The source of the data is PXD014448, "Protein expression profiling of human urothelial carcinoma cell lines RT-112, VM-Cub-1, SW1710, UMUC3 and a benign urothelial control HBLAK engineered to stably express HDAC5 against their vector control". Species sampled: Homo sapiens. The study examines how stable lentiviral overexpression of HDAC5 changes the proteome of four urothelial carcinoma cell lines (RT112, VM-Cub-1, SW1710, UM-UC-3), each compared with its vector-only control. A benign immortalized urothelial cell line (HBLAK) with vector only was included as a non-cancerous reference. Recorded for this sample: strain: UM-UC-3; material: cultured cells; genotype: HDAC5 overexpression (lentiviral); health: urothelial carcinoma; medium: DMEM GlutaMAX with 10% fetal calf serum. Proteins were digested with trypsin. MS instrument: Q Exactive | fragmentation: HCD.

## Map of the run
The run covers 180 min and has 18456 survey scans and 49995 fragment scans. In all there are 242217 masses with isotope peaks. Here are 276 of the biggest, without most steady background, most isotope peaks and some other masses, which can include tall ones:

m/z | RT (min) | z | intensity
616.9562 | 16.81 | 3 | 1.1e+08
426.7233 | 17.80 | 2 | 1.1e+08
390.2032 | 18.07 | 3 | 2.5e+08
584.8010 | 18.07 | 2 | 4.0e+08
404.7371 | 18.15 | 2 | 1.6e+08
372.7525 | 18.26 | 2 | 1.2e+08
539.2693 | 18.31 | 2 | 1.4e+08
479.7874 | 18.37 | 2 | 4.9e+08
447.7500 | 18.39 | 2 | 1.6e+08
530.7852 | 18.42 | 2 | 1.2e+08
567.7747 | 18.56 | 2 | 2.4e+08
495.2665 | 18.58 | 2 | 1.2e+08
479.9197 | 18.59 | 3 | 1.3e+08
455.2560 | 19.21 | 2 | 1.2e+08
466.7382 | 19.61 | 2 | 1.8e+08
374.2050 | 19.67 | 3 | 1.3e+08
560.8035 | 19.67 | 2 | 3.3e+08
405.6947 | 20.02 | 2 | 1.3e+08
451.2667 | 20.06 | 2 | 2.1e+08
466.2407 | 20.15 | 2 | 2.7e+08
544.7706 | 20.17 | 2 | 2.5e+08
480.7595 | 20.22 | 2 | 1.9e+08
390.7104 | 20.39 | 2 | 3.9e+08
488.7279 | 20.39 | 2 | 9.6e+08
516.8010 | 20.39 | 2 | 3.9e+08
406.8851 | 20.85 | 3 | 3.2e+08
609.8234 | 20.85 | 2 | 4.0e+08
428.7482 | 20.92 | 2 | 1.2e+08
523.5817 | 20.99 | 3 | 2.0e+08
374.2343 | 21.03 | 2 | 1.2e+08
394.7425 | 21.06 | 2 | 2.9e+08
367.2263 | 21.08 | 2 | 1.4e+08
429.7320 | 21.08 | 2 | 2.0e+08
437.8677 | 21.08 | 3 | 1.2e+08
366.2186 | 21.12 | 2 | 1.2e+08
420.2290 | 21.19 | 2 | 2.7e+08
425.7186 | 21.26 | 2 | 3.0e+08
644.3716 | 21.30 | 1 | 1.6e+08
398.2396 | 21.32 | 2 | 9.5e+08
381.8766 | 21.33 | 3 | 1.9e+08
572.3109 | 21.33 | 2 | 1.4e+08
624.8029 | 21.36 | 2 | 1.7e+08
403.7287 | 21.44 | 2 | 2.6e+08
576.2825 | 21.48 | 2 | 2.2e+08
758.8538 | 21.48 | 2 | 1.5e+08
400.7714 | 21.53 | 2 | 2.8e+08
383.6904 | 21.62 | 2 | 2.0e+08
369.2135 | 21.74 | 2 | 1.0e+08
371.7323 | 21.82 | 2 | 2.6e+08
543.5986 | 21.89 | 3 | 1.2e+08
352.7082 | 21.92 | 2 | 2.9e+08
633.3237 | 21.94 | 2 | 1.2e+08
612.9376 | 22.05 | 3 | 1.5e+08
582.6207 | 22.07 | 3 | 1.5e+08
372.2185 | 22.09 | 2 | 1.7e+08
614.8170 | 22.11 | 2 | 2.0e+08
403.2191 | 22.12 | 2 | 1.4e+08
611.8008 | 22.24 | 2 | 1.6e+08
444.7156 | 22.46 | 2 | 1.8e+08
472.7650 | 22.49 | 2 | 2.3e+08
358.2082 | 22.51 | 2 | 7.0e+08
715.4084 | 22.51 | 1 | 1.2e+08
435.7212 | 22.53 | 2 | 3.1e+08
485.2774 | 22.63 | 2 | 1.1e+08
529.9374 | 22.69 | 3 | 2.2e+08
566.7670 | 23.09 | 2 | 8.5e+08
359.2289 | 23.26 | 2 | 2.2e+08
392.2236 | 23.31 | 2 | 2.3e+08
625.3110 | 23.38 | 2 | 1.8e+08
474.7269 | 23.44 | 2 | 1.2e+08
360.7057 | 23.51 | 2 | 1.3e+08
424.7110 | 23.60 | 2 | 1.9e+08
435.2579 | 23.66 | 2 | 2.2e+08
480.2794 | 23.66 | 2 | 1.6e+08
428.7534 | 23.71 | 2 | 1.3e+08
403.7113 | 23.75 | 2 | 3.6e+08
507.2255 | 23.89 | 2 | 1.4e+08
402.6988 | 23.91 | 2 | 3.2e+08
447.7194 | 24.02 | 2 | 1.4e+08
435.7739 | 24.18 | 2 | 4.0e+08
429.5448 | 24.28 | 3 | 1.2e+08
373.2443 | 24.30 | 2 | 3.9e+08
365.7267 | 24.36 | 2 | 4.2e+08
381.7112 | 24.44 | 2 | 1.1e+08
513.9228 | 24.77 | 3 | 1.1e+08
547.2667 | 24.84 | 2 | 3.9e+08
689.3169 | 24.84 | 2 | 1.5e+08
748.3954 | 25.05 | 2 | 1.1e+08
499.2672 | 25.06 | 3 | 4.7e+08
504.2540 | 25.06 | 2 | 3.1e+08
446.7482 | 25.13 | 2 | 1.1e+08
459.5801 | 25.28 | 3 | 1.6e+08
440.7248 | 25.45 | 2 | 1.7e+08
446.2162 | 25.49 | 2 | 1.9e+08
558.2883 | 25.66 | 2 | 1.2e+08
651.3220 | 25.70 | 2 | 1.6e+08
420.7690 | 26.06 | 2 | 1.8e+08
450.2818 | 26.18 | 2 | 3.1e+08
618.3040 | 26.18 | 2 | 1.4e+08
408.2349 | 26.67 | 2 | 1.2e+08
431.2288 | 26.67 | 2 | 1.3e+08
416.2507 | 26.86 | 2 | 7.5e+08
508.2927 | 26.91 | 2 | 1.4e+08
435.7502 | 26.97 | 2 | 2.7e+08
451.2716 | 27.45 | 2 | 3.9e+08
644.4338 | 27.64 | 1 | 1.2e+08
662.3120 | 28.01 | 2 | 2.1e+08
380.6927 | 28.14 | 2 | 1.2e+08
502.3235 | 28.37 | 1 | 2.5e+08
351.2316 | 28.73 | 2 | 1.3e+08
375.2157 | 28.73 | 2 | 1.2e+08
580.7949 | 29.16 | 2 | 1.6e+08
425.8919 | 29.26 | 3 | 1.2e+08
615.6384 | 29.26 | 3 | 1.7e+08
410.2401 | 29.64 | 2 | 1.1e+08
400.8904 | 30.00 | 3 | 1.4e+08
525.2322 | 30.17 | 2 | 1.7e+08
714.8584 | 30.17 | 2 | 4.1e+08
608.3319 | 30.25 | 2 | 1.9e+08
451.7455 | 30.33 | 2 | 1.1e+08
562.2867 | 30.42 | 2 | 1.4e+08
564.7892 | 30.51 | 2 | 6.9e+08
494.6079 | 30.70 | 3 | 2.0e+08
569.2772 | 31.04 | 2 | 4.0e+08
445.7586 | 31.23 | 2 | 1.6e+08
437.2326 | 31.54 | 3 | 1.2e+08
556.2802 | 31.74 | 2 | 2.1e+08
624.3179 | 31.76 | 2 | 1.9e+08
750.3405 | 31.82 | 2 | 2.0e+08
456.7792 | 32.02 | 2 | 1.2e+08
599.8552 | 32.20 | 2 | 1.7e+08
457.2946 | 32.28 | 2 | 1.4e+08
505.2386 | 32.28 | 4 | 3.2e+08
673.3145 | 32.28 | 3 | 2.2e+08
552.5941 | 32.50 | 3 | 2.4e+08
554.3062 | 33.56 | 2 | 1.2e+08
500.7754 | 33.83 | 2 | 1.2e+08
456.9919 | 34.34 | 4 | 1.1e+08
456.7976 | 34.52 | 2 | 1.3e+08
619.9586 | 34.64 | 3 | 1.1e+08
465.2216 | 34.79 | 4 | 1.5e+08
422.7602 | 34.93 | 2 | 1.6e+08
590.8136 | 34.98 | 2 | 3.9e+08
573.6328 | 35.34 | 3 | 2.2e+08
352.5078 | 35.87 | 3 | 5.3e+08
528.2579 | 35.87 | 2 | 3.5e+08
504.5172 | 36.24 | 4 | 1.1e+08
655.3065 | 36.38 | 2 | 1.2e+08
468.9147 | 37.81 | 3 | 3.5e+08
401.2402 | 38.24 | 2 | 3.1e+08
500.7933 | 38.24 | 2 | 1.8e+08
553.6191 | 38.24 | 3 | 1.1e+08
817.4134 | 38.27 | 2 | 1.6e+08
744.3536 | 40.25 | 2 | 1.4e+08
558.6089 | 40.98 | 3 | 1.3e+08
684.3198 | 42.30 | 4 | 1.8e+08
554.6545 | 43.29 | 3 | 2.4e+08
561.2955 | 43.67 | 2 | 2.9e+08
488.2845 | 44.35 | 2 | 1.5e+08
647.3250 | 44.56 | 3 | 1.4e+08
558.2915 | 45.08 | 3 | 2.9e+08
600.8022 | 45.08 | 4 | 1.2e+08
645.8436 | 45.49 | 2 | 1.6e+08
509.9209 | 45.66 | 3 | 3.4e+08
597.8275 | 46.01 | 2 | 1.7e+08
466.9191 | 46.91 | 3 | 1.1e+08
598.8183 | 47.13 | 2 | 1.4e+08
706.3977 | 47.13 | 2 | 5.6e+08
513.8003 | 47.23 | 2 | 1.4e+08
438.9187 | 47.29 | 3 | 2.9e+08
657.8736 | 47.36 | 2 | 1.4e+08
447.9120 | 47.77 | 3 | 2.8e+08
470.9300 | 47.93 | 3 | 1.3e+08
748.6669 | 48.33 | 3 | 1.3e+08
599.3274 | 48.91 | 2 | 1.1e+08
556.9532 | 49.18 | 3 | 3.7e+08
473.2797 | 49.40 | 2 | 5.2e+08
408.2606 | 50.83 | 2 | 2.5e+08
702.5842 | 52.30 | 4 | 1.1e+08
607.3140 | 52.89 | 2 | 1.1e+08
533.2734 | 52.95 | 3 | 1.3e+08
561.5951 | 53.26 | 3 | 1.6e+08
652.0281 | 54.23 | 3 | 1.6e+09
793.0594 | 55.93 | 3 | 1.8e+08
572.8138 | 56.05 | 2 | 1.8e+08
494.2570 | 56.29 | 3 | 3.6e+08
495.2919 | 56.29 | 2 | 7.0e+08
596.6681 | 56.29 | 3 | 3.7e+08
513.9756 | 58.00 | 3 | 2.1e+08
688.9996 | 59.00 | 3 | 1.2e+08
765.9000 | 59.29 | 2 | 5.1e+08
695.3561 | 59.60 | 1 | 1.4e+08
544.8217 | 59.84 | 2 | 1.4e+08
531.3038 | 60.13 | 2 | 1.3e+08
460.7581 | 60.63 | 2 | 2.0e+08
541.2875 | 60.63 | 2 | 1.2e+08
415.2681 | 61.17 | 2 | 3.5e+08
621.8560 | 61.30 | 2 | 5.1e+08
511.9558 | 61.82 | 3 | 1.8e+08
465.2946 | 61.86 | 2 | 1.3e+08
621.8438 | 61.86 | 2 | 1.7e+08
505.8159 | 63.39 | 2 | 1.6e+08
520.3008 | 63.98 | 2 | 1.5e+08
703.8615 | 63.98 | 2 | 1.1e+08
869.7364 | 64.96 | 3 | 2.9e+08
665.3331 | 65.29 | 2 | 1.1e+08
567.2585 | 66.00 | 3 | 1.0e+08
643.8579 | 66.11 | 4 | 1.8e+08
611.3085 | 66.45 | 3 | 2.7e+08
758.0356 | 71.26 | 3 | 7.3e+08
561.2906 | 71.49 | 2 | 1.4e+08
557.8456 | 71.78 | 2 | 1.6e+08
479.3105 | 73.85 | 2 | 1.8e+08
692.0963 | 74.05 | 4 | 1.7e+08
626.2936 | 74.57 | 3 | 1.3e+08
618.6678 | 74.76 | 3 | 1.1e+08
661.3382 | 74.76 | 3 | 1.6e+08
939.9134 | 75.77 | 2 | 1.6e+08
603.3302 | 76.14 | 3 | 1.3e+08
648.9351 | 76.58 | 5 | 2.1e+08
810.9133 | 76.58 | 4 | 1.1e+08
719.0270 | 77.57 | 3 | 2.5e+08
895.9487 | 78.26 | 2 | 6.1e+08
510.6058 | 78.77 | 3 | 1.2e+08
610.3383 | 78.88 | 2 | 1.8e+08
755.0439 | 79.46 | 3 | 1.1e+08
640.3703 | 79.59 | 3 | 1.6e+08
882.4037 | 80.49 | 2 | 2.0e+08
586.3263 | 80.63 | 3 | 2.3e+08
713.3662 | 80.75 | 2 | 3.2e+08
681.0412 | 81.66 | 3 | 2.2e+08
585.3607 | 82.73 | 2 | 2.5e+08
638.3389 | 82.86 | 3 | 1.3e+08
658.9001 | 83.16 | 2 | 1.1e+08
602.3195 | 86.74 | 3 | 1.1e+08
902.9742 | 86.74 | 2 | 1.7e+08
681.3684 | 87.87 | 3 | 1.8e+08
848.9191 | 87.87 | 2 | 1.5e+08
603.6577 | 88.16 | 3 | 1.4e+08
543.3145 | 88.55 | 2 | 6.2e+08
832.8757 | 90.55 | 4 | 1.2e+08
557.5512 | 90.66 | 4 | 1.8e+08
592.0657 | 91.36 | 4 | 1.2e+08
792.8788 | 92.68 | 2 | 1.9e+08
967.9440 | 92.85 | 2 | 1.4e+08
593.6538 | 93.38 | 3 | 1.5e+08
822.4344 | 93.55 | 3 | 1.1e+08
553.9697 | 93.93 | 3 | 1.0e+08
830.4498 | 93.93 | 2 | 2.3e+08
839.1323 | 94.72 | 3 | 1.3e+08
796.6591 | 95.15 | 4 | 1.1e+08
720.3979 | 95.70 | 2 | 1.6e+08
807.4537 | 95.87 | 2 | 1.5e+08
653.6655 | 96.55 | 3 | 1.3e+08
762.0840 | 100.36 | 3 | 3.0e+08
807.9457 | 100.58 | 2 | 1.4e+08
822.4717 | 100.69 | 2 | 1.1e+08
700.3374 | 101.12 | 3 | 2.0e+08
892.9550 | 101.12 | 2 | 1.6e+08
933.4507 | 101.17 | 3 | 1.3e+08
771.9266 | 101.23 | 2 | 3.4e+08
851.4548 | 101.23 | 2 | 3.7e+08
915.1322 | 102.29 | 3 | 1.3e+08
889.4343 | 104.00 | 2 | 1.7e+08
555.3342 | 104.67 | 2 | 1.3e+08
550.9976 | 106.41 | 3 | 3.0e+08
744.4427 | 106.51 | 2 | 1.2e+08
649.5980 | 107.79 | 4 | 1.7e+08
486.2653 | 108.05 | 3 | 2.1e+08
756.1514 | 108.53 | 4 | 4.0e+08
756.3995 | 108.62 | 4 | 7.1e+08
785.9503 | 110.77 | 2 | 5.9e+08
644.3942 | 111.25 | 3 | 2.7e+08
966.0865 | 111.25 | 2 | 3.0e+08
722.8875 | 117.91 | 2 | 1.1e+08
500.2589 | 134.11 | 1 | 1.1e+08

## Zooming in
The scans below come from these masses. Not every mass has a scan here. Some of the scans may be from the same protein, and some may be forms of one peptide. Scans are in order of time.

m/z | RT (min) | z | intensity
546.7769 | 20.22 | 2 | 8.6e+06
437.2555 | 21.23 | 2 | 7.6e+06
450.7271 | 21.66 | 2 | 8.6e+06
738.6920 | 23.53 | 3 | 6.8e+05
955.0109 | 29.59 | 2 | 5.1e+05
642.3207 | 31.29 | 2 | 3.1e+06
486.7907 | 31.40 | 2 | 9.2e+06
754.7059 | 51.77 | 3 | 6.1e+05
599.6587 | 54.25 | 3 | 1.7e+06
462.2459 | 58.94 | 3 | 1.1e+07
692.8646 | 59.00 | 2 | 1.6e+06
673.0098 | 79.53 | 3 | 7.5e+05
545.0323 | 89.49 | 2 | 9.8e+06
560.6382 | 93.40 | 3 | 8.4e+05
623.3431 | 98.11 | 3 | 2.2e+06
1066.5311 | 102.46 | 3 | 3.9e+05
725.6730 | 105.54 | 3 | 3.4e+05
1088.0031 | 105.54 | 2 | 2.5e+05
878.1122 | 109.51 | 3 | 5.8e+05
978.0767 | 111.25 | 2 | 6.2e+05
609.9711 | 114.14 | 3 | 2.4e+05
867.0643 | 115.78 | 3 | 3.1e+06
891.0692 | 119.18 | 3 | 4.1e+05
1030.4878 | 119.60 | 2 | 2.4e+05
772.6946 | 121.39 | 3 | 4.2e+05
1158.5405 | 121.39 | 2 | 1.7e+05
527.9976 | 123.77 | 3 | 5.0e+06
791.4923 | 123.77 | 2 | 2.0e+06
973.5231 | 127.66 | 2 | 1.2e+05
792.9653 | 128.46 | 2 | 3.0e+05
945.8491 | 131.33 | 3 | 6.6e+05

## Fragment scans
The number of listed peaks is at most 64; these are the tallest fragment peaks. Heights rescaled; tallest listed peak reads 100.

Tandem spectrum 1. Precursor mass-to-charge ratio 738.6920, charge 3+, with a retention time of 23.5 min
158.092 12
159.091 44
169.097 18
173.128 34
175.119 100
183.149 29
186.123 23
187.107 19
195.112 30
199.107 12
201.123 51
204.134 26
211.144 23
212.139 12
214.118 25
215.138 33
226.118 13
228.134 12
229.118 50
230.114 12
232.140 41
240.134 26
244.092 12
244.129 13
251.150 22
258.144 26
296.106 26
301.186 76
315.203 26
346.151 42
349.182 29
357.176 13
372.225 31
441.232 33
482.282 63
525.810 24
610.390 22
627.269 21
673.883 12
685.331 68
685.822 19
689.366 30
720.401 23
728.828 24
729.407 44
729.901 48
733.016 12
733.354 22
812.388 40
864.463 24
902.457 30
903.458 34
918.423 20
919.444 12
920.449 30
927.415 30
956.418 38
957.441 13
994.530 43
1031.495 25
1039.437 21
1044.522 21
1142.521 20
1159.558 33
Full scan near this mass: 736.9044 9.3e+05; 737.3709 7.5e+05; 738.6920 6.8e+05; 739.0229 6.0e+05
Best hit: RPLLAFAC(cam)DDKDGKYDSSR, strong, 90%
From: THO complex subunit 3 (THOC3, Q96J01)
Assigned peaks: y1 = 175.119, y3 = 349.182, y5 = 627.269, y7 = 812.388, y8 = 927.415, b9 = 1044.522, b10 = 1159.558, y1-NH3 = 158.092, b10-NH3 = 1142.521, parent-NH3+++ = 733.016, parent-NH3+++ isotope = 733.354

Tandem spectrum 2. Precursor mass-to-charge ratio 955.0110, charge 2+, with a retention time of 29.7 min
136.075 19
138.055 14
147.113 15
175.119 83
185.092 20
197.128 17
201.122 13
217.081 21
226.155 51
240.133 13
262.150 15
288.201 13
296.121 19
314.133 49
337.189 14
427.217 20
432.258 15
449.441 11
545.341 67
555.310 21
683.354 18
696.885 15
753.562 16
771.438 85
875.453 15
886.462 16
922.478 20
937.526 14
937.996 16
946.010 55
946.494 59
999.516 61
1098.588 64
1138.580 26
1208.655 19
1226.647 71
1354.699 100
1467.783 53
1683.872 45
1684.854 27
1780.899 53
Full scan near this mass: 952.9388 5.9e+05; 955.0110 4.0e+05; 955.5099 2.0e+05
Best hit: KPSEIQQVNNPELGLSR, very strong, 99%
From: Palladin (PALLD, Q8WX93)
Assigned peaks: y1 = 175.119, y2 = 262.150, y4 = 432.258, y5 = 545.341, y7 = 771.438, y9 = 999.516, y10 = 1098.588, y11 = 1226.647, y12 = 1354.699, y13 = 1467.783, y15 = 1683.872, y16 = 1780.899, b2 = 226.155, b5 = 555.310, b10 = 1138.580, y11-H2O = 1208.655, parent-H2O++ = 946.010, parent-NH3++ = 946.494, internal PS = 185.092, internal LS = 201.122, internal SE = 217.081, internal PSE-H2O = 296.121, internal PSE = 314.133, internal PSEI = 427.217

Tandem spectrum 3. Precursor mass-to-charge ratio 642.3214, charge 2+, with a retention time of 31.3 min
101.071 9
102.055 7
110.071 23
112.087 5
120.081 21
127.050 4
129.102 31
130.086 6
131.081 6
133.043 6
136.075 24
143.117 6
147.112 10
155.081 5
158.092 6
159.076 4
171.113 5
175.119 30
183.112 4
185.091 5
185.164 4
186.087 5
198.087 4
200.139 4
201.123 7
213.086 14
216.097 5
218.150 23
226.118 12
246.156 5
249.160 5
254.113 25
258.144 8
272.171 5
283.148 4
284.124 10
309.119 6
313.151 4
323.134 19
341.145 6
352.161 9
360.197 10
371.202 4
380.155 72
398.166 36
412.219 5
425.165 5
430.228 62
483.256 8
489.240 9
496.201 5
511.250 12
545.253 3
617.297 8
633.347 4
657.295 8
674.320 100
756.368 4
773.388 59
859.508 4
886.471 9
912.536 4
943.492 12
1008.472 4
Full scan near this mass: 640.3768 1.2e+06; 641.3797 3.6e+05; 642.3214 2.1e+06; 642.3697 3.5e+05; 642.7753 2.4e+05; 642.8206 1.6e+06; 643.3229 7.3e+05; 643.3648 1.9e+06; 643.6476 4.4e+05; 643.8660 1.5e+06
Best hit: (pyro)-QAASGLVGQENAR, very strong, 99%
From: RuvB-like 1 (RUVBL1, Q9Y265)
Assigned peaks: y1 = 175.119, y2 = 246.156, y3 = 360.197, y4 = 489.240, y5 = 617.297, y6 = 674.320, y7 = 773.388, y8 = 886.471, y9 = 943.492, b3 = 254.113, b4 = 341.145, b5 = 398.166, b6 = 511.250, y1-NH3 = 158.092, y6-NH3 = 657.295, y7-NH3 = 756.368, b4-H2O = 323.134, b5-H2O = 380.155, a2 = 155.081, a3 = 226.118, a4 = 313.151, a6 = 483.256, internal AS-CO = 131.081, internal GL-CO = 143.117, internal AS = 159.076, internal GL = 171.113, internal GQ = 186.087, internal ASG-H2O = 198.087, internal ASG = 216.097, internal SGL = 258.144, imm. Q = 101.071, imm. E = 102.055, imm. R-NH3 = 112.087

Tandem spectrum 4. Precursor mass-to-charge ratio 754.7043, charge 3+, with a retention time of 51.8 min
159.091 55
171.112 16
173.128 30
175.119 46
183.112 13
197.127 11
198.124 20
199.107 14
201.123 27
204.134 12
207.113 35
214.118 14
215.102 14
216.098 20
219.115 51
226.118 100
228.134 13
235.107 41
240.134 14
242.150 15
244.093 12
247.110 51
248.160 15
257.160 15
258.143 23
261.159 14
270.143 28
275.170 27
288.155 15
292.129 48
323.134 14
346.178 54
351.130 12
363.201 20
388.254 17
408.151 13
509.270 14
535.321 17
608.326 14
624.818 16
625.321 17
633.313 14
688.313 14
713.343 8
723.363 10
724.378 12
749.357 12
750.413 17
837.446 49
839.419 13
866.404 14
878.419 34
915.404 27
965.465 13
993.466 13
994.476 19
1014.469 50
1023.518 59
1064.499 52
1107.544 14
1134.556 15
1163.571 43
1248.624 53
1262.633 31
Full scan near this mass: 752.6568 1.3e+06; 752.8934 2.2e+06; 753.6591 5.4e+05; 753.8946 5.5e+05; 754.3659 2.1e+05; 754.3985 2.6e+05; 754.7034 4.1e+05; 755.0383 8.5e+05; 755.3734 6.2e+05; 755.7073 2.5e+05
Best hit: TPQKEESDVPQWSSQFLQK, very strong, 99%
From: Abasic site processing protein HMCES (HMCES, Q96FZ2)
Assigned peaks: y2 = 275.170, y3 = 388.254, y4 = 535.321, y6 = 750.413, y7 = 837.446, y8 = 1023.518, y10 = 1248.624, y10++ = 624.818, b2 = 199.107, b4++ = 228.134, b6 = 713.343, b8 = 915.404, b9 = 1014.469, b17++ = 994.476, y2-H2O = 257.160, y2-NH3 = 258.143, y9-NH3 = 1134.556, y12-NH3++ = 723.363, a2 = 171.112, imm. W = 159.091, y10++ isotope = 625.321

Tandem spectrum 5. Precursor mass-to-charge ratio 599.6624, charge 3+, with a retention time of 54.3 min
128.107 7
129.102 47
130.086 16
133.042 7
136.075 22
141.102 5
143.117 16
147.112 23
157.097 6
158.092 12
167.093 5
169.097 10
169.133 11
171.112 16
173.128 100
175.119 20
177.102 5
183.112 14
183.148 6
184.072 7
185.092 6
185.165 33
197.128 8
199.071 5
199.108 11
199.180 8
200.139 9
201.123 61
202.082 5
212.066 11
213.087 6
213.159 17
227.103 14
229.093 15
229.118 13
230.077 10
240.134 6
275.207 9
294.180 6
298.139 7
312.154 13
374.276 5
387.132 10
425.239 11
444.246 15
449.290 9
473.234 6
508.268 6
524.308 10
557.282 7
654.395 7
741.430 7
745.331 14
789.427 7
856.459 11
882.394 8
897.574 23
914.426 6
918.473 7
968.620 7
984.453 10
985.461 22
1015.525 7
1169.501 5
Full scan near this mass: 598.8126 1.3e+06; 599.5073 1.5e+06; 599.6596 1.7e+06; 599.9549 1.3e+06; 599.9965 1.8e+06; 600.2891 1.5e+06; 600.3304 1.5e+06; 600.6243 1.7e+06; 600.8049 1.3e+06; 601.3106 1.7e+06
Best hit: NNTPEC(cam)LAPVDLVVKK, strong, 90%
From: Abasic site processing protein HMCES (HMCES, Q96FZ2)
Assigned peaks: y1 = 147.112, y2 = 275.207, y3 = 374.276, y8 = 897.574, y8++ = 449.290, y9 = 968.620, b2 = 229.093, y1-H2O = 129.102, y1-NH3 = 130.086, b2-NH3 = 212.066, imm. C(cam) = 133.042

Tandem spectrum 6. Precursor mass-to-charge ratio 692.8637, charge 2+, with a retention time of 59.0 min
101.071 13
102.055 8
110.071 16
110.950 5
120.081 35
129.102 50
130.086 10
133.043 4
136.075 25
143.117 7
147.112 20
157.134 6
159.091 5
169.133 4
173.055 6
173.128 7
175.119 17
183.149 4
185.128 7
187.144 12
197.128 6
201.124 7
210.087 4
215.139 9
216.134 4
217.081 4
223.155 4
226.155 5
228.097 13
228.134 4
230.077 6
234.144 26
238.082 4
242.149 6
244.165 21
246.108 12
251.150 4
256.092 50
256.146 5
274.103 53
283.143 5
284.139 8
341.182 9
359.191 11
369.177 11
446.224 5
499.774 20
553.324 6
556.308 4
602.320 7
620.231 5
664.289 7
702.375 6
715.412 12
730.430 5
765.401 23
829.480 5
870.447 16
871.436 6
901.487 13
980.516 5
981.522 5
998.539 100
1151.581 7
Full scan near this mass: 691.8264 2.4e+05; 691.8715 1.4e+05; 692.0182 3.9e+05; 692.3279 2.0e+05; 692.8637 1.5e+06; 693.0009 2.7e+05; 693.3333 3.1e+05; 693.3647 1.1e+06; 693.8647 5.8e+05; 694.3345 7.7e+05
Best hit: N(deam)GTLPWLRPDSK, very strong, 98%
From: S-adenosylmethionine synthase isoform type-2 (MAT2A, P31153)
Assigned peaks: y1 = 147.112, y2 = 234.144, y4 = 446.224, y5 = 602.320, y6 = 715.412, y7 = 901.487, y8 = 998.539, y8++ = 499.774, b2 = 173.055, b3 = 274.103, b10 = 1151.581, y1-H2O = 129.102, y1-NH3 = 130.086, y2-H2O = 216.134, y8-NH3 = 981.522, b3-H2O = 256.092, b4-H2O = 369.177, a3 = 246.108, internal TL-CO = 187.144, internal TL-H2O = 197.128, internal TL = 215.139, internal PW = 284.139, internal PWLR = 553.324, internal PWLRPD = 765.401, imm. W = 159.091

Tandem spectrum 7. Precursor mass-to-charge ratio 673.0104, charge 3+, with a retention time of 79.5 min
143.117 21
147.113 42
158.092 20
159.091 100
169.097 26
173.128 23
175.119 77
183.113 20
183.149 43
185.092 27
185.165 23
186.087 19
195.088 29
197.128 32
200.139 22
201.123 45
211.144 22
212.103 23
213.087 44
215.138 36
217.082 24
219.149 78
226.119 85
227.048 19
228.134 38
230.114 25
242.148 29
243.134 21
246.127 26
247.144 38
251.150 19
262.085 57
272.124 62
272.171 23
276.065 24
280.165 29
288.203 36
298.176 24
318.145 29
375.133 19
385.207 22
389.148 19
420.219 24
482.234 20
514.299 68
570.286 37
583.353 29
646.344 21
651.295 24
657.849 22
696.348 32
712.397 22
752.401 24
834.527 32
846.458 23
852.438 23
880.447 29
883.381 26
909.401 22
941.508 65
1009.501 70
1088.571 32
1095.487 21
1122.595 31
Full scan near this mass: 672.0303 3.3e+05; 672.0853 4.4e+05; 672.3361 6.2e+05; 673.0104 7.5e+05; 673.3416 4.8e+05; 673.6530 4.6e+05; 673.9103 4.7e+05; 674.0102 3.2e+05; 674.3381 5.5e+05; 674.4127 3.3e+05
Best hit: (cam)-VDINAPDVGVQGPDWHLK, weak, 40%; alternatively other, weak, 60%
From: Neuroblast differentiation-associated protein AHNAK (AHNAK, Q09666), if the peptide is right
Assigned peaks: y1 = 147.113, y7 = 852.438, b2 = 272.124, b3 = 385.207, b5 = 570.286, y8-NH3++ = 482.234, imm. W = 159.091

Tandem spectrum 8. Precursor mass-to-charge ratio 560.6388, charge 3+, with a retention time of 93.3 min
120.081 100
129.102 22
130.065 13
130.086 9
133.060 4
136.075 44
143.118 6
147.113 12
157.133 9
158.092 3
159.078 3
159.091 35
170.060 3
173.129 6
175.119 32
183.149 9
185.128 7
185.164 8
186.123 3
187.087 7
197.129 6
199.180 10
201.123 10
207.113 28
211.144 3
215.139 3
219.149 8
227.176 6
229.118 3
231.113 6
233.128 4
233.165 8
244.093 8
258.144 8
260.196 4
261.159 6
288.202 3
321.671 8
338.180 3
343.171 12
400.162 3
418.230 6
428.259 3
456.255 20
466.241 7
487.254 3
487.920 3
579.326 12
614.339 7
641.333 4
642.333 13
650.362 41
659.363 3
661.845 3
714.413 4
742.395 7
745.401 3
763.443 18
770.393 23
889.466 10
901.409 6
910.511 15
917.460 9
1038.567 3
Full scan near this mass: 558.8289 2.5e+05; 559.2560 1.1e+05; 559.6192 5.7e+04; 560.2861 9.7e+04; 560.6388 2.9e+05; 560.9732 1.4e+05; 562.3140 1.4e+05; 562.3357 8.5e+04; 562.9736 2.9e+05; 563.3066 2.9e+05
Best hit: RGEIWQFLALQYR, very strong, 99%
From: TBC1 domain family member 4 (TBC1D4, O60343)
Assigned peaks: y1 = 175.119, y2 = 338.180, y3 = 466.241, y4 = 579.326, y5 = 650.362, y6 = 763.443, y7 = 910.511, y8 = 1038.567, b3 = 343.171, b4 = 456.255, b5 = 642.333, b5++ = 321.671, b6 = 770.393, b7 = 917.460, y1-NH3 = 158.092, a4 = 428.259, a5 = 614.339, a6 = 742.395, a7 = 889.466, internal LA-CO = 157.133, internal LA = 185.128, internal FL-CO = 233.165, internal FL = 261.159, imm. F = 120.081, imm. Y = 136.075, imm. W = 159.091

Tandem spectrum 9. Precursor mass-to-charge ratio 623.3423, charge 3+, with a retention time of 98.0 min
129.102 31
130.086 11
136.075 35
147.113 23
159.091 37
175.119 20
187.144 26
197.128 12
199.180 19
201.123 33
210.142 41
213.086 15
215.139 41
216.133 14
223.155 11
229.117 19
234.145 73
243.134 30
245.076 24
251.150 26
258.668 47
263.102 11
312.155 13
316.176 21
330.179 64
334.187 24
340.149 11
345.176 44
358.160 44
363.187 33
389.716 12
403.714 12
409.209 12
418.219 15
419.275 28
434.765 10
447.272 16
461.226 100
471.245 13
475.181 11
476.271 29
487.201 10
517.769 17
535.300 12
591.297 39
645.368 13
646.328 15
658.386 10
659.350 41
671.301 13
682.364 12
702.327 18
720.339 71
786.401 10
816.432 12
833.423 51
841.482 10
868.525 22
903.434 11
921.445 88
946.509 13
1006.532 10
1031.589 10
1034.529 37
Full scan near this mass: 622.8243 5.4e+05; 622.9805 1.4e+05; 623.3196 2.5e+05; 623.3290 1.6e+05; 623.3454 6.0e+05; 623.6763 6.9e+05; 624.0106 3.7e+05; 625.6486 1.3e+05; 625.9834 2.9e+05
Best hit: (cam)-HQVLFIADEIQTGLAR, very weak, 35%; alternatively other, moderate, 65%
From: Ornithine aminotransferase, mitochondrial (OAT, P04181), if the peptide is right
Assigned peaks: y1 = 175.119, y6 = 645.368, b4 = 535.300, b5 = 682.364, b6-NH3++ = 389.716

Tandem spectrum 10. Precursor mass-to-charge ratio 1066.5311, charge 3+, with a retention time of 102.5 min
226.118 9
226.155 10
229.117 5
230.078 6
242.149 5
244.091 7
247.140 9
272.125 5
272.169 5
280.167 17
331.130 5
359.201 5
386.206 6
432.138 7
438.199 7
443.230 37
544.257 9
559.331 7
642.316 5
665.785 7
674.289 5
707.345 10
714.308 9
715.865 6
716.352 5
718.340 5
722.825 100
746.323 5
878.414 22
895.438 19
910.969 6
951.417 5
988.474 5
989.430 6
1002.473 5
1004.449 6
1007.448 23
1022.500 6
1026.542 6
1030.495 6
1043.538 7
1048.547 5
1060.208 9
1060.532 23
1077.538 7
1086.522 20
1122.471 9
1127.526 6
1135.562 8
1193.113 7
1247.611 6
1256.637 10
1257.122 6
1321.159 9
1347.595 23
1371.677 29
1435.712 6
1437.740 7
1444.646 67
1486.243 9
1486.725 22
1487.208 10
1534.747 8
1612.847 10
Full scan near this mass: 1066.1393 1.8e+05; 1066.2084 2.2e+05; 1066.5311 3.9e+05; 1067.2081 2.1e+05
Best hit: KPTETQELVQQ(deam)VLSLATQDSDNPDLRDR, weak, 45%; alternatively KPTETQELVQQVLSLATQ(deam)DSDNPDLRDR, very weak, 30%; alternatively KPTETQELVQ(deam)QVLSLATQDSDNPDLRDR, very weak, 5%; alternatively other, very weak, 20%
From: AP-1 complex subunit beta-1 (AP1B1, Q10567), if the peptide is right
Assigned peaks under the best match: y4 = 559.331, y4++ = 280.167, y6++ = 386.206, y7++ = 443.230, y9++ = 544.257, y18++ = 1022.500, y19++ = 1086.522, y22++ = 1257.122, y23++ = 1321.159, y24++ = 1371.677, y26++ = 1486.725, b2 = 226.155, b9 = 1026.542, b11++ = 642.316, y19-H2O++ = 1077.538, parent-H2O+++ = 1060.532, internal DSDN = 432.138

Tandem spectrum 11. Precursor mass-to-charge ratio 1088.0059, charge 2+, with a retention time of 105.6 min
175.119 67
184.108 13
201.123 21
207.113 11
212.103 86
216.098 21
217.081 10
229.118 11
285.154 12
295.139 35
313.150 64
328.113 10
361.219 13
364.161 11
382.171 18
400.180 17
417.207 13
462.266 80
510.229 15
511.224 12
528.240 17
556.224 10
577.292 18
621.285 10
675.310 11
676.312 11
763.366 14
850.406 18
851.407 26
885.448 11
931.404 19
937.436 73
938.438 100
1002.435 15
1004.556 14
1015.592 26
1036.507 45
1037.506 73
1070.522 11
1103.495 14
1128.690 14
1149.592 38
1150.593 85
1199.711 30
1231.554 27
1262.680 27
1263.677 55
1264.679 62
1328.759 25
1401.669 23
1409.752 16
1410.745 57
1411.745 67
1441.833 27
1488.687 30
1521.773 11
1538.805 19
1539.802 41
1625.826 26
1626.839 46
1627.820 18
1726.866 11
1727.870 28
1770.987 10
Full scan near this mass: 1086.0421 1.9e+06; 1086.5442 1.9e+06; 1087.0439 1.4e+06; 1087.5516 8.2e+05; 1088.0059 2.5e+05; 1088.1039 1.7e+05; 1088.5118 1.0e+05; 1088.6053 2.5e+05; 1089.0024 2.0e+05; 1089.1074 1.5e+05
Best hit: DIEDTLSGIQTAGC(cam)GSTFFR, strong, 90%
From: Calcium uptake protein 2, mitochondrial (MICU2, Q8IYU8)
Assigned peaks: y1 = 175.119, y8 = 931.404, y9 = 1002.435, y10 = 1103.495, y11 = 1231.554, y13 = 1401.669, y14 = 1488.687, b2 = 229.118, b5-H2O = 556.224, a2 = 201.123

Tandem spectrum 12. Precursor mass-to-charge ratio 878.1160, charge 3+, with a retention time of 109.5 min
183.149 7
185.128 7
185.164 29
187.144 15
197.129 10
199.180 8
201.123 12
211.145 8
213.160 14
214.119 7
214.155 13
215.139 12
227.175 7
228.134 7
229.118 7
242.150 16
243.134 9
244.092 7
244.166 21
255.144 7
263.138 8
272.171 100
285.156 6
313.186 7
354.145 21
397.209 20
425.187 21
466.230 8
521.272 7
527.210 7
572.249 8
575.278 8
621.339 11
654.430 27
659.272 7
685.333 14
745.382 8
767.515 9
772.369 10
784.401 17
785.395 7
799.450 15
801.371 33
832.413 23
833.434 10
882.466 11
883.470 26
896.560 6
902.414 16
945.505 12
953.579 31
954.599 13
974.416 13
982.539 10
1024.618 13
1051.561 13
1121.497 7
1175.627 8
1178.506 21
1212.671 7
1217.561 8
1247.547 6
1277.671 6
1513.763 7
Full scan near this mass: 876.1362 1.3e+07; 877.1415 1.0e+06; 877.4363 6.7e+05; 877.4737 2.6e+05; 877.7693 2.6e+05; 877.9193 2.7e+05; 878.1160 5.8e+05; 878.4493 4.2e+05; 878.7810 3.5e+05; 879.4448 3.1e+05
Best hit: TFSH(cam)ELSDFGLESTAGEIPVVAIR, very weak, 15%; alternatively (cam)-TFSHELSDFGLESTAGEIPVVAIR, very weak, 15%; alternatively other, moderate, 70%
From: Protein disulfide-isomerase A3 (PDIA3, P30101), if the peptide is right
Assigned peaks under the best match: y6 = 654.430, y7 = 767.515, y8 = 896.560, y9 = 953.579, y10 = 1024.618, y12 = 1212.671, b5 = 659.272, b6 = 772.369, b8 = 974.416, b9 = 1121.497, b10 = 1178.506

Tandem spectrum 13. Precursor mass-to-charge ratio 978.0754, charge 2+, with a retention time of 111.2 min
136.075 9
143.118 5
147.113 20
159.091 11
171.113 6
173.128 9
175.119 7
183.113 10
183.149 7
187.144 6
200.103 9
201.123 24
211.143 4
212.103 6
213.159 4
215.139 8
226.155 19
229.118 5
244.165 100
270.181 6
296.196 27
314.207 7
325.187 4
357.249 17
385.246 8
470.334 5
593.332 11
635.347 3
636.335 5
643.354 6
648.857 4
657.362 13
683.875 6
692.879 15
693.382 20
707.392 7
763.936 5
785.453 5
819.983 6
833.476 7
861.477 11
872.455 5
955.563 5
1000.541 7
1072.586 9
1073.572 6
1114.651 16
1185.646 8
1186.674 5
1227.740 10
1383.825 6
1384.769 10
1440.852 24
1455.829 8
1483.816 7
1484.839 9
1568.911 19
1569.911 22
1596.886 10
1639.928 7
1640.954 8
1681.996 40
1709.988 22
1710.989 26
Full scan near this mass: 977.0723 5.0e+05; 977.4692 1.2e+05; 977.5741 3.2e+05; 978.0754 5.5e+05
Best hit: SLLAWQSLRRDVQLIR at M+1, moderate, 65%; alternatively other, very weak, 35%
From: Plectin (PLEC, Q15149), if the peptide is right
Assigned peaks: y1 = 175.119, y11 = 1383.825, y12 = 1569.911, y12++ = 785.453, y13 = 1640.954, b2 = 201.123, b3 = 314.207, b4 = 385.246, b2-H2O = 183.113, b3-H2O = 296.196, a2 = 173.128, a4 = 357.249, imm. W = 159.091

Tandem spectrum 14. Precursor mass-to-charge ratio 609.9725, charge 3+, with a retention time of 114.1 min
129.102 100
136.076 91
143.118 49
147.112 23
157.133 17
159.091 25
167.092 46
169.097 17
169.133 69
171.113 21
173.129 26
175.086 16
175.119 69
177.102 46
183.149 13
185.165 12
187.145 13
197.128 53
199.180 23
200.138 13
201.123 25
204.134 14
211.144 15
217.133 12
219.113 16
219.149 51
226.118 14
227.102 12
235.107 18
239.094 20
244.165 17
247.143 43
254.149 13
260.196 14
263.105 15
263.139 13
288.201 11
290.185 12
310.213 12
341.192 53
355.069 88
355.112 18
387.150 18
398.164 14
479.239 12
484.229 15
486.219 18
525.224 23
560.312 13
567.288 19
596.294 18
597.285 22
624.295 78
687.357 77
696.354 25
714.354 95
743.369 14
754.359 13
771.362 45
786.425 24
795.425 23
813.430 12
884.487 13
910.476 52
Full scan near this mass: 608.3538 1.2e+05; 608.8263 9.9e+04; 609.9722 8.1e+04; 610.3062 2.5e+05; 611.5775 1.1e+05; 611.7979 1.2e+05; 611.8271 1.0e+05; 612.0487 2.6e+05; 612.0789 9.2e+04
Best hit: (cam)-HC(cam)LGVFFPVFAYASR, moderate, 75%; alternatively H(cam)C(cam)LGVFFPVFAYASR, very weak, 10%
From: Condensin complex subunit 3 (NCAPG, Q9BPX3)
Assigned peaks under the best match: y1 = 175.119, y5 = 567.288, y6 = 714.354, y7 = 813.430, y8 = 910.476, b2 = 355.112, b4 = 525.224, b5 = 624.295, b6 = 771.362, y6-H2O = 696.354, y7-H2O = 795.425, a1 = 167.092, a5 = 596.294, a6 = 743.369, imm. Y = 136.076

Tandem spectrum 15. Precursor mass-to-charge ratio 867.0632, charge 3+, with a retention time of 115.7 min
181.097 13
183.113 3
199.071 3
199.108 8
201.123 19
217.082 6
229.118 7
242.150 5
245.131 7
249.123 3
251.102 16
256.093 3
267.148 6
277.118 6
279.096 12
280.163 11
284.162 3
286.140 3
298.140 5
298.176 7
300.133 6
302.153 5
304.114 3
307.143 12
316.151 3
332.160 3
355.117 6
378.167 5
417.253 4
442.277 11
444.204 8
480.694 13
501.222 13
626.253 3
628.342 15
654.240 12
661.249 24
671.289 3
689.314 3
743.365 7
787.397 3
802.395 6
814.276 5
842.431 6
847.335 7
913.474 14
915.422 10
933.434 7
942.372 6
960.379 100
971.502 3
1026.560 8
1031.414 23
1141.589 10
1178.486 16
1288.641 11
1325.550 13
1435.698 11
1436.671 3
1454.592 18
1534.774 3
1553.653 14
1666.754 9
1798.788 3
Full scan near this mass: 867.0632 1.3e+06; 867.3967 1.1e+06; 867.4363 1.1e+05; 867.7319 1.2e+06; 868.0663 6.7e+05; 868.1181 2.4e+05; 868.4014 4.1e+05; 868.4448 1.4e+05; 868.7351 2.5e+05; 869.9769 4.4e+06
Best hit: ISDTGSAGLMLVEFFAP(ox)WC(cam)GHC(cam)K, strong, 85%; alternatively ISDTGSAGLMLVEFFAPW(ox)C(cam)GHC(cam)K, very weak, 15%
From: Protein disulfide-isomerase A3 (PDIA3, P30101)
Assigned peaks under the best match: y2 = 307.143, y3 = 444.204, y4 = 501.222, y5 = 661.249, y6 = 847.335, y7 = 960.379, y7++ = 480.694, y8 = 1031.414, y9 = 1178.486, y10 = 1325.550, y11 = 1454.592, y12 = 1553.653, y13 = 1666.754, b2 = 201.123, b3 = 316.151, b8 = 689.314, b9 = 802.395, b10 = 933.434, b2-H2O = 183.113, b3-H2O = 298.140, b8-H2O = 671.289, b10-H2O = 915.422, internal DT-H2O = 199.071, internal DT = 217.082, internal VE = 229.118, internal AGL = 242.150, internal LM = 245.131, internal EF-CO = 249.123, internal EF = 277.118, internal P(ox)W = 300.133, internal GLM = 302.153, internal SDT = 304.114, internal FAP(ox) = 332.160, internal C(cam)GH = 355.117, internal P(ox)WC(cam)GHC(cam) = 814.276

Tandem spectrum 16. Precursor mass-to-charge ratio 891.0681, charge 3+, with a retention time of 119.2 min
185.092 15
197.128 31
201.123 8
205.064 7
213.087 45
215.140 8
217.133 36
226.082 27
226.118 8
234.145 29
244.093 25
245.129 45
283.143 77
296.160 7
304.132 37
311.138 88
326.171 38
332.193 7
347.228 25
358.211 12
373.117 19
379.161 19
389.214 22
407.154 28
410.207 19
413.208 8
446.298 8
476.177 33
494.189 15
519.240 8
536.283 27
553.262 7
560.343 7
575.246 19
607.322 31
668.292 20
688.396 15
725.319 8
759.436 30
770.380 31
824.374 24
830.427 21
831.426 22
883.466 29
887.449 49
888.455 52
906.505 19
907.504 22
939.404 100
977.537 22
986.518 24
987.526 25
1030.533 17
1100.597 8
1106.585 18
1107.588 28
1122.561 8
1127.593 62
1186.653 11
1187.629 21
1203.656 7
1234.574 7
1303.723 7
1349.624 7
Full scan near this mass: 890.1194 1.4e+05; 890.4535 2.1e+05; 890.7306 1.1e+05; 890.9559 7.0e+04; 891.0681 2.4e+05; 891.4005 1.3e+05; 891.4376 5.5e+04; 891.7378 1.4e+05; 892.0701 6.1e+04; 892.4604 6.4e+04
Best hit: M(ox)GVLFC(cam)SSC(cam)C(cam)PDLPFIYAFGGQK at M+1, strong, 90%
From: Periodic tryptophan protein 1 homolog (PWP1, Q13610)
Assigned peaks: y3 = 332.193, y4 = 389.214, y5 = 536.283, y6 = 607.322, y7 = 770.380, y8 = 883.466, y9 = 1030.533, y10 = 1127.593, b2 = 205.064, b3 = 304.132

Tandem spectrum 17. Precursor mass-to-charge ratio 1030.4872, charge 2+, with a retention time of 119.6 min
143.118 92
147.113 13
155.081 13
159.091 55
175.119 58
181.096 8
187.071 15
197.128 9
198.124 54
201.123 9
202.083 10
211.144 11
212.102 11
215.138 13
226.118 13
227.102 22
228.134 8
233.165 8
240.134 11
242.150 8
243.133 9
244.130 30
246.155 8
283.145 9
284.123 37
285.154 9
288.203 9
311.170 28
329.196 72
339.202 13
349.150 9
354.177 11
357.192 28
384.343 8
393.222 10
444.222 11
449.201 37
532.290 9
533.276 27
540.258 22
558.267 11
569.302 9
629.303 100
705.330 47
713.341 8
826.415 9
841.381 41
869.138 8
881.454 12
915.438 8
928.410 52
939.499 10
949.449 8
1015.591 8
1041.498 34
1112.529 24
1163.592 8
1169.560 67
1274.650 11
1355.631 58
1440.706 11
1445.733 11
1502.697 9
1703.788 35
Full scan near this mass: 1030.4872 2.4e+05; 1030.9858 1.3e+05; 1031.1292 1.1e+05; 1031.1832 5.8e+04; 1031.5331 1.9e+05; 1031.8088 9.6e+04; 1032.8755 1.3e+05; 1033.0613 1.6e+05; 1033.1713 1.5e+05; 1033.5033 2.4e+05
Best hit: (cam)-LWSNFWGALSPDGYYAR, moderate, 75%; alternatively other, very weak, 25%
From: Procollagen-lysine,2-oxoglutarate 5-dioxygenase 2 (PLOD2, O00469), if the peptide is right
Assigned peaks: y1 = 175.119, y2 = 246.155, y5 = 629.303, y7 = 841.381, y8 = 928.410, y9 = 1041.498, y10 = 1112.529, y11 = 1169.560, y12 = 1355.631, y13 = 1502.697, y15 = 1703.788, b2 = 357.192, b3 = 444.222, b4 = 558.267, b5 = 705.330, b4-H2O = 540.258, a1 = 143.118, a2 = 329.196, internal LS = 201.123, internal SN = 202.083, internal GAL = 242.150, internal SNF = 349.150, imm. W = 159.091

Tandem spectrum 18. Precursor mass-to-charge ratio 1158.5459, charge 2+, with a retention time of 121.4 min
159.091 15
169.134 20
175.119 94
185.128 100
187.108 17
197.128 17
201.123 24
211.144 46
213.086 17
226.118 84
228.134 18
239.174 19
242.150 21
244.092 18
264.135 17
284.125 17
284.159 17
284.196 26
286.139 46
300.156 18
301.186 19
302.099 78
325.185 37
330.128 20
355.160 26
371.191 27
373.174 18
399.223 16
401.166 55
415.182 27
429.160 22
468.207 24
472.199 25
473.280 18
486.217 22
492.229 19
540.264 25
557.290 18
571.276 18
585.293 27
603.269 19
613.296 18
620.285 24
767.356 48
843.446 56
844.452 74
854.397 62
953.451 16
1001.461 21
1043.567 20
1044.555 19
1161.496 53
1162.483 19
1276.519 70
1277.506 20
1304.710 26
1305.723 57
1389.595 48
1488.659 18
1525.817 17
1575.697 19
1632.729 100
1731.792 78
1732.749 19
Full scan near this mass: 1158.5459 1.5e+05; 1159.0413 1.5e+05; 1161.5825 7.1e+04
Best hit: ALADDVVGSVLDC(cam)FSFQETDK, strong, 90%
From: Tubulin-specific chaperone D (TBCD, Q9BTW9)
Assigned peaks: y4 = 492.229, y5 = 620.285, y6 = 767.356, y7 = 854.397, y8 = 1001.461, y9 = 1161.496, y10 = 1276.519, y11 = 1389.595, y12 = 1488.659, y13 = 1575.697, y14 = 1632.729, y15 = 1731.792, b2 = 185.128, b4 = 371.191, b5 = 486.217, b6 = 585.293, y5-NH3 = 603.269, b5-H2O = 468.207, a6 = 557.290, internal LAD = 300.156, internal ADD = 302.099, internal DDV = 330.128, internal ADDV = 401.166, internal LADD = 415.182

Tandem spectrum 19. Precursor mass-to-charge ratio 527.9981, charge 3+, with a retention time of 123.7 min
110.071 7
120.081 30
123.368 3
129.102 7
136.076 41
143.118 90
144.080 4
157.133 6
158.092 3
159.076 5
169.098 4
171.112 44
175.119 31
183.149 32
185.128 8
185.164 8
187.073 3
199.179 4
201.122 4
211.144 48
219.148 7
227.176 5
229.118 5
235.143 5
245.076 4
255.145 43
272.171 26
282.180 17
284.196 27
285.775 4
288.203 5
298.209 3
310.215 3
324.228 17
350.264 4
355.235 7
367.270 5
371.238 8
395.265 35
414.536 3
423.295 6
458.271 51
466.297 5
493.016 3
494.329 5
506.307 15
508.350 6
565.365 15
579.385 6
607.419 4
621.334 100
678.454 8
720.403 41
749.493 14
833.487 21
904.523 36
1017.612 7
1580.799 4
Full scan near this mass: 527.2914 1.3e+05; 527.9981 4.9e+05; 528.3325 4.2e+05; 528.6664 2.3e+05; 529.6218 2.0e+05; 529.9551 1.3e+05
Best hit: AVLAPLIALVYSVPR, very strong, 99%
From: Thioredoxin-related transmembrane protein 2 (TMX2, Q9Y320)
Assigned peaks: y1 = 175.119, y2 = 272.171, y3 = 371.238, y4 = 458.271, y5 = 621.334, y6 = 720.403, y7 = 833.487, y8 = 904.523, y9 = 1017.612, b2 = 171.112, b3 = 284.196, b4 = 355.235, b6 = 565.365, b7 = 678.454, b8 = 749.493, y1-NH3 = 158.092, y2-NH3 = 255.145, a2 = 143.118, internal LA-CO = 157.133, internal AP = 169.098, internal PL-CO = 183.149, internal LA = 185.128, internal LI-CO = 199.179, internal PL = 211.144, internal LI = 227.176, internal LAP = 282.180, internal LIA = 298.209, internal PLI = 324.228, internal LAPL = 395.265, internal PLIAL = 508.350, internal PLIALV = 607.419, imm. Y = 136.076

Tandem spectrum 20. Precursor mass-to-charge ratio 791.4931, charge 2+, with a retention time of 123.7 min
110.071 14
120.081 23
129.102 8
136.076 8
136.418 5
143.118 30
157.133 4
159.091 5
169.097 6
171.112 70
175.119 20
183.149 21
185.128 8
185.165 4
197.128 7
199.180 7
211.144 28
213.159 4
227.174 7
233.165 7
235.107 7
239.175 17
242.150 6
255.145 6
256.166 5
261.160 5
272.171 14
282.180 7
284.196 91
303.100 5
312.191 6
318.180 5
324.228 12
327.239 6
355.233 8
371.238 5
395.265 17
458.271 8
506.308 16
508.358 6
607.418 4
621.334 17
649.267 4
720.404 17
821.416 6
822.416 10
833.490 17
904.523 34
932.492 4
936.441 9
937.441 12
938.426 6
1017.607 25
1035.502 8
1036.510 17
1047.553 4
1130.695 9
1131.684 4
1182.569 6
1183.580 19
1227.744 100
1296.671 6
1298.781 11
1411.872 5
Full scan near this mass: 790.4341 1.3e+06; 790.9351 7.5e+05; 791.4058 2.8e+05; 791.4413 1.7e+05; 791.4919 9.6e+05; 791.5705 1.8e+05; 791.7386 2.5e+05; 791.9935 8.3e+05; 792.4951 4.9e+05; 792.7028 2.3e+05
Same neutral mass as scan 19, at another charge and at about the same time. Recurring here: scan 19's y2, y3, y4, y5, y6, y7, y8 and y9.
Best hit: AVLAPLIALVYSVPR, very strong, 99%
From: Thioredoxin-related transmembrane protein 2 (TMX2, Q9Y320)
Assigned peaks: y1 = 175.119, y2 = 272.171, y3 = 371.238, y4 = 458.271, y5 = 621.334, y6 = 720.404, y7 = 833.490, y8 = 904.523, y9 = 1017.607, y10 = 1130.695, y11 = 1227.744, y12 = 1298.781, y13 = 1411.872, b2 = 171.112, b3 = 284.196, b4 = 355.233, y2-NH3 = 255.145, a2 = 143.118, a4 = 327.239, internal LA-CO = 157.133, internal AP = 169.097, internal PL-CO = 183.149, internal LA = 185.128, internal VL-CO = 185.165, internal VP = 197.128, internal LI-CO = 199.180, internal PL = 211.144, internal VL = 213.159, internal LI = 227.174, internal LAP = 282.180, internal PLI = 324.228, internal LAPL = 395.265, internal PLIALV = 607.418, imm. Y = 136.076
Looks chimeric with: GLLLFVDEADAFLR, charge 2, m/z 789.93; its peaks: y4 = 506.308, y7 = 821.416, y8 = 936.441, y9 = 1035.502, y10 = 1182.569

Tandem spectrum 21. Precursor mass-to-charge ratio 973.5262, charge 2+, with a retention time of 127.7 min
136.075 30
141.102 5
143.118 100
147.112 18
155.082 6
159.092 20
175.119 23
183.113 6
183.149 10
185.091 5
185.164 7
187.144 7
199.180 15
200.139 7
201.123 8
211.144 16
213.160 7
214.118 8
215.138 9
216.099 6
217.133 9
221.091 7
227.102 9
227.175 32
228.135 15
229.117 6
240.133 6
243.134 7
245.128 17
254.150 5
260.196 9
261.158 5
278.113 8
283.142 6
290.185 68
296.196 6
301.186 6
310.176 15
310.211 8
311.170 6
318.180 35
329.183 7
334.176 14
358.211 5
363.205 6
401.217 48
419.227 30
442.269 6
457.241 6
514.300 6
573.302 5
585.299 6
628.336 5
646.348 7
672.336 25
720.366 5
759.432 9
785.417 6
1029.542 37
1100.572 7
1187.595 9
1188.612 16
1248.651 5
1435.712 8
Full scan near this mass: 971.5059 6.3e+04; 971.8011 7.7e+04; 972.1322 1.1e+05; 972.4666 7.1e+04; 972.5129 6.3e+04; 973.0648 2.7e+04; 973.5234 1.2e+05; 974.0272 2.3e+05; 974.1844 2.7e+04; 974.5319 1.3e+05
Best hit: (cam)-IFTLNLSAPFISQFYK, moderate, 75%; alternatively other, very weak, 25%
From: Adenosine kinase (ADK, P55263), if the peptide is right
Assigned peaks: y1 = 147.112, y2 = 310.176, y3 = 457.241, y4 = 585.299, y5 = 672.336, y6 = 785.417, y8 = 1029.542, y9 = 1100.572, y10 = 1187.595, b2 = 318.180, b3 = 419.227, b5 = 646.348, b6 = 759.432, b3-H2O = 401.217, b4-H2O = 514.300, b5-H2O = 628.336, a1 = 143.118, a2 = 290.185, internal LS-H2O = 183.113, internal TL-CO = 187.144, internal LN-CO = 200.139, internal LS = 201.123, internal TL = 215.138, internal SQ = 216.099, internal PF-CO = 217.133, internal LN = 228.135, internal PF = 245.128, internal FI = 261.158, internal TLN-H2O = 311.170, internal TLN = 329.183, internal PFI = 358.211, internal PFISQ = 573.302, internal PFISQF = 720.366, imm. Y = 136.075

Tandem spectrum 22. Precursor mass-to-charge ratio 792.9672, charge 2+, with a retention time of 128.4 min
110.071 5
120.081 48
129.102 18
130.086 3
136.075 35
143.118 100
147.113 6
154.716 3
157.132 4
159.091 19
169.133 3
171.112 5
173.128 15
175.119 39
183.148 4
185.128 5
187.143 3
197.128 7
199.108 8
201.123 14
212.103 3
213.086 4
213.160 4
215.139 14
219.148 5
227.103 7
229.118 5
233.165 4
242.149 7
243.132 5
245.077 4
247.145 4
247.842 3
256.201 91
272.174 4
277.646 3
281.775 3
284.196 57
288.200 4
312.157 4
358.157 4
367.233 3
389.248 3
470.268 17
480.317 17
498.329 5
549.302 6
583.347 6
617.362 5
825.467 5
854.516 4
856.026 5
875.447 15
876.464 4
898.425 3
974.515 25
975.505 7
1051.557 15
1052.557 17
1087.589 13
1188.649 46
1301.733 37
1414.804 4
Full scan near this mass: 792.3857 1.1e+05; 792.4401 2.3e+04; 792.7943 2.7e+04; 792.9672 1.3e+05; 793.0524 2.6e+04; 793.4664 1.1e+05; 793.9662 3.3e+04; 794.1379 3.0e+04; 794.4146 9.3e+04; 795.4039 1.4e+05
Best hit: (cam)-ILITIVEEVETLR, moderate, 75%; alternatively other, very weak, 25%
From: Plectin (PLEC, Q15149), if the peptide is right
Assigned peaks: y1 = 175.119, y2 = 288.200, y3 = 389.248, y5 = 617.362, y7 = 875.447, y8 = 974.515, y9 = 1087.589, y10 = 1188.649, y11 = 1301.733, y12 = 1414.804, b1 = 171.112, b2 = 284.196, b4 = 498.329, b4-H2O = 480.317, a1 = 143.118, a2 = 256.201, internal IT-CO = 187.143, internal IT-H2O = 197.128, internal VE-CO = 201.123, internal IV = 213.160, internal IT = 215.139, internal VE = 229.118

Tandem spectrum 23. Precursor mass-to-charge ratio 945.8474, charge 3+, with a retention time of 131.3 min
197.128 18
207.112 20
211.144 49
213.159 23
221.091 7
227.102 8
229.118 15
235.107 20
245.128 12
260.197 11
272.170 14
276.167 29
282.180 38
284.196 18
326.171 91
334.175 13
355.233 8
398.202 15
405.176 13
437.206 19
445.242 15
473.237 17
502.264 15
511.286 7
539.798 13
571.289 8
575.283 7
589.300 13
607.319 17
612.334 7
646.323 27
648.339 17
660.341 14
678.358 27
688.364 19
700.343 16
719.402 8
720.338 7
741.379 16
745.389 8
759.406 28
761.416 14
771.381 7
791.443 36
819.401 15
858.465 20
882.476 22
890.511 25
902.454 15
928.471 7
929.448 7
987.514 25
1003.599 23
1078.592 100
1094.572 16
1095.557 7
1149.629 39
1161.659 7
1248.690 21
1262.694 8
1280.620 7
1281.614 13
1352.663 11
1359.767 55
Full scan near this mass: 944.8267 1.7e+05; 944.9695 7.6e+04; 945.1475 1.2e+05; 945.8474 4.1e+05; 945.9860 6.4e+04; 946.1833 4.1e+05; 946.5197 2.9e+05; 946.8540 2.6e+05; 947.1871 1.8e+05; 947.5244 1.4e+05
Best hit: AYEPQELKPFVTAISSALVIAAVFDR, strong, 90%
From: Tubulin-specific chaperone D (TBCD, Q9BTW9)
Assigned peaks: y3 = 437.206, y5 = 607.319, y6 = 678.358, y7 = 791.443, y8 = 890.511, y9 = 1003.599, y11 = 1161.659, y12 = 1248.690, b2 = 235.107, y5-H2O = 589.300, y6-H2O = 660.341, a2 = 207.112

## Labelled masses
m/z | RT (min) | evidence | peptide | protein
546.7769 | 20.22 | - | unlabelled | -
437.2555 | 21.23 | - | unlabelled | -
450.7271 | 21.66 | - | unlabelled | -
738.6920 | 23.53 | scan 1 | RPLLAFAC(cam)DDKDGKYDSSR | THOC3
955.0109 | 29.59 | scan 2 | KPSEIQQVNNPELGLSR | PALLD
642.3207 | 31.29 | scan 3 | (pyro)-QAASGLVGQENAR | RUVBL1
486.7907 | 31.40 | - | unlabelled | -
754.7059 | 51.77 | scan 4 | TPQKEESDVPQWSSQFLQK | HMCES
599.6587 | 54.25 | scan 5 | NNTPEC(cam)LAPVDLVVKK | HMCES
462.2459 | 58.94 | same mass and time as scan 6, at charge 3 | N(deam)GTLPWLRPDSK | MAT2A
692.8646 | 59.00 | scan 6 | N(deam)GTLPWLRPDSK | MAT2A
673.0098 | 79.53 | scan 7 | (cam)-VDINAPDVGVQGPDWHLK (only a guess) | AHNAK, if the peptide is right
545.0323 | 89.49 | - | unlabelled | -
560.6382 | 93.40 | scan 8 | RGEIWQFLALQYR | TBC1D4
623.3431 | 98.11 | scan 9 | (cam)-HQVLFIADEIQTGLAR (only a guess) | OAT, if the peptide is right
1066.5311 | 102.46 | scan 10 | KPTETQELVQQ(deam)VLSLATQDSDNPDLRDR (only a guess) | AP1B1, if the peptide is right
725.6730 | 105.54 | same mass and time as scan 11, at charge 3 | DIEDTLSGIQTAGC(cam)GSTFFR | MICU2
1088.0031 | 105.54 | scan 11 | DIEDTLSGIQTAGC(cam)GSTFFR | MICU2
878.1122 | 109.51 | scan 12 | TFSH(cam)ELSDFGLESTAGEIPVVAIR (only a guess) | PDIA3, if the peptide is right
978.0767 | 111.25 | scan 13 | SLLAWQSLRRDVQLIR at M+1 (uncertain) | PLEC, if the peptide is right
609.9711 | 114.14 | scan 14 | (cam)-HC(cam)LGVFFPVFAYASR (site uncertain) | NCAPG
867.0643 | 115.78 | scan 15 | ISDTGSAGLMLVEFFAP(ox)WC(cam)GHC(cam)K (site uncertain) | PDIA3
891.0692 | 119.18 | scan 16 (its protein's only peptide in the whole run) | M(ox)GVLFC(cam)SSC(cam)C(cam)PDLPFIYAFGGQK at M+1 | PWP1 (rests on one peptide)
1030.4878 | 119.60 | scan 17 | (cam)-LWSNFWGALSPDGYYAR (uncertain) | PLOD2, if the peptide is right
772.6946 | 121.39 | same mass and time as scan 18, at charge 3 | ALADDVVGSVLDC(cam)FSFQETDK | TBCD
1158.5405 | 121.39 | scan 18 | ALADDVVGSVLDC(cam)FSFQETDK | TBCD
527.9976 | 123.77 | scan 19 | AVLAPLIALVYSVPR | TMX2
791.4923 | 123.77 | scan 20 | AVLAPLIALVYSVPR | TMX2
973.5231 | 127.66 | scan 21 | (cam)-IFTLNLSAPFISQFYK (uncertain) | ADK, if the peptide is right
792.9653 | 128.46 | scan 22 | (cam)-ILITIVEEVETLR (uncertain) | PLEC, if the peptide is right
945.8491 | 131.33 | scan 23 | AYEPQELKPFVTAISSALVIAAVFDR | TBCD

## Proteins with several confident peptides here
- Scans 4 and 5: 2 peptides of Abasic site processing protein HMCES (HMCES, Q96FZ2). These scans cover residues 261-276 and 303-321 of its 354 residues.
- Scans 18 and 23: 2 peptides of Tubulin-specific chaperone D (TBCD, Q9BTW9). These scans cover residues 394-414 and 477-502 of its 1192 residues.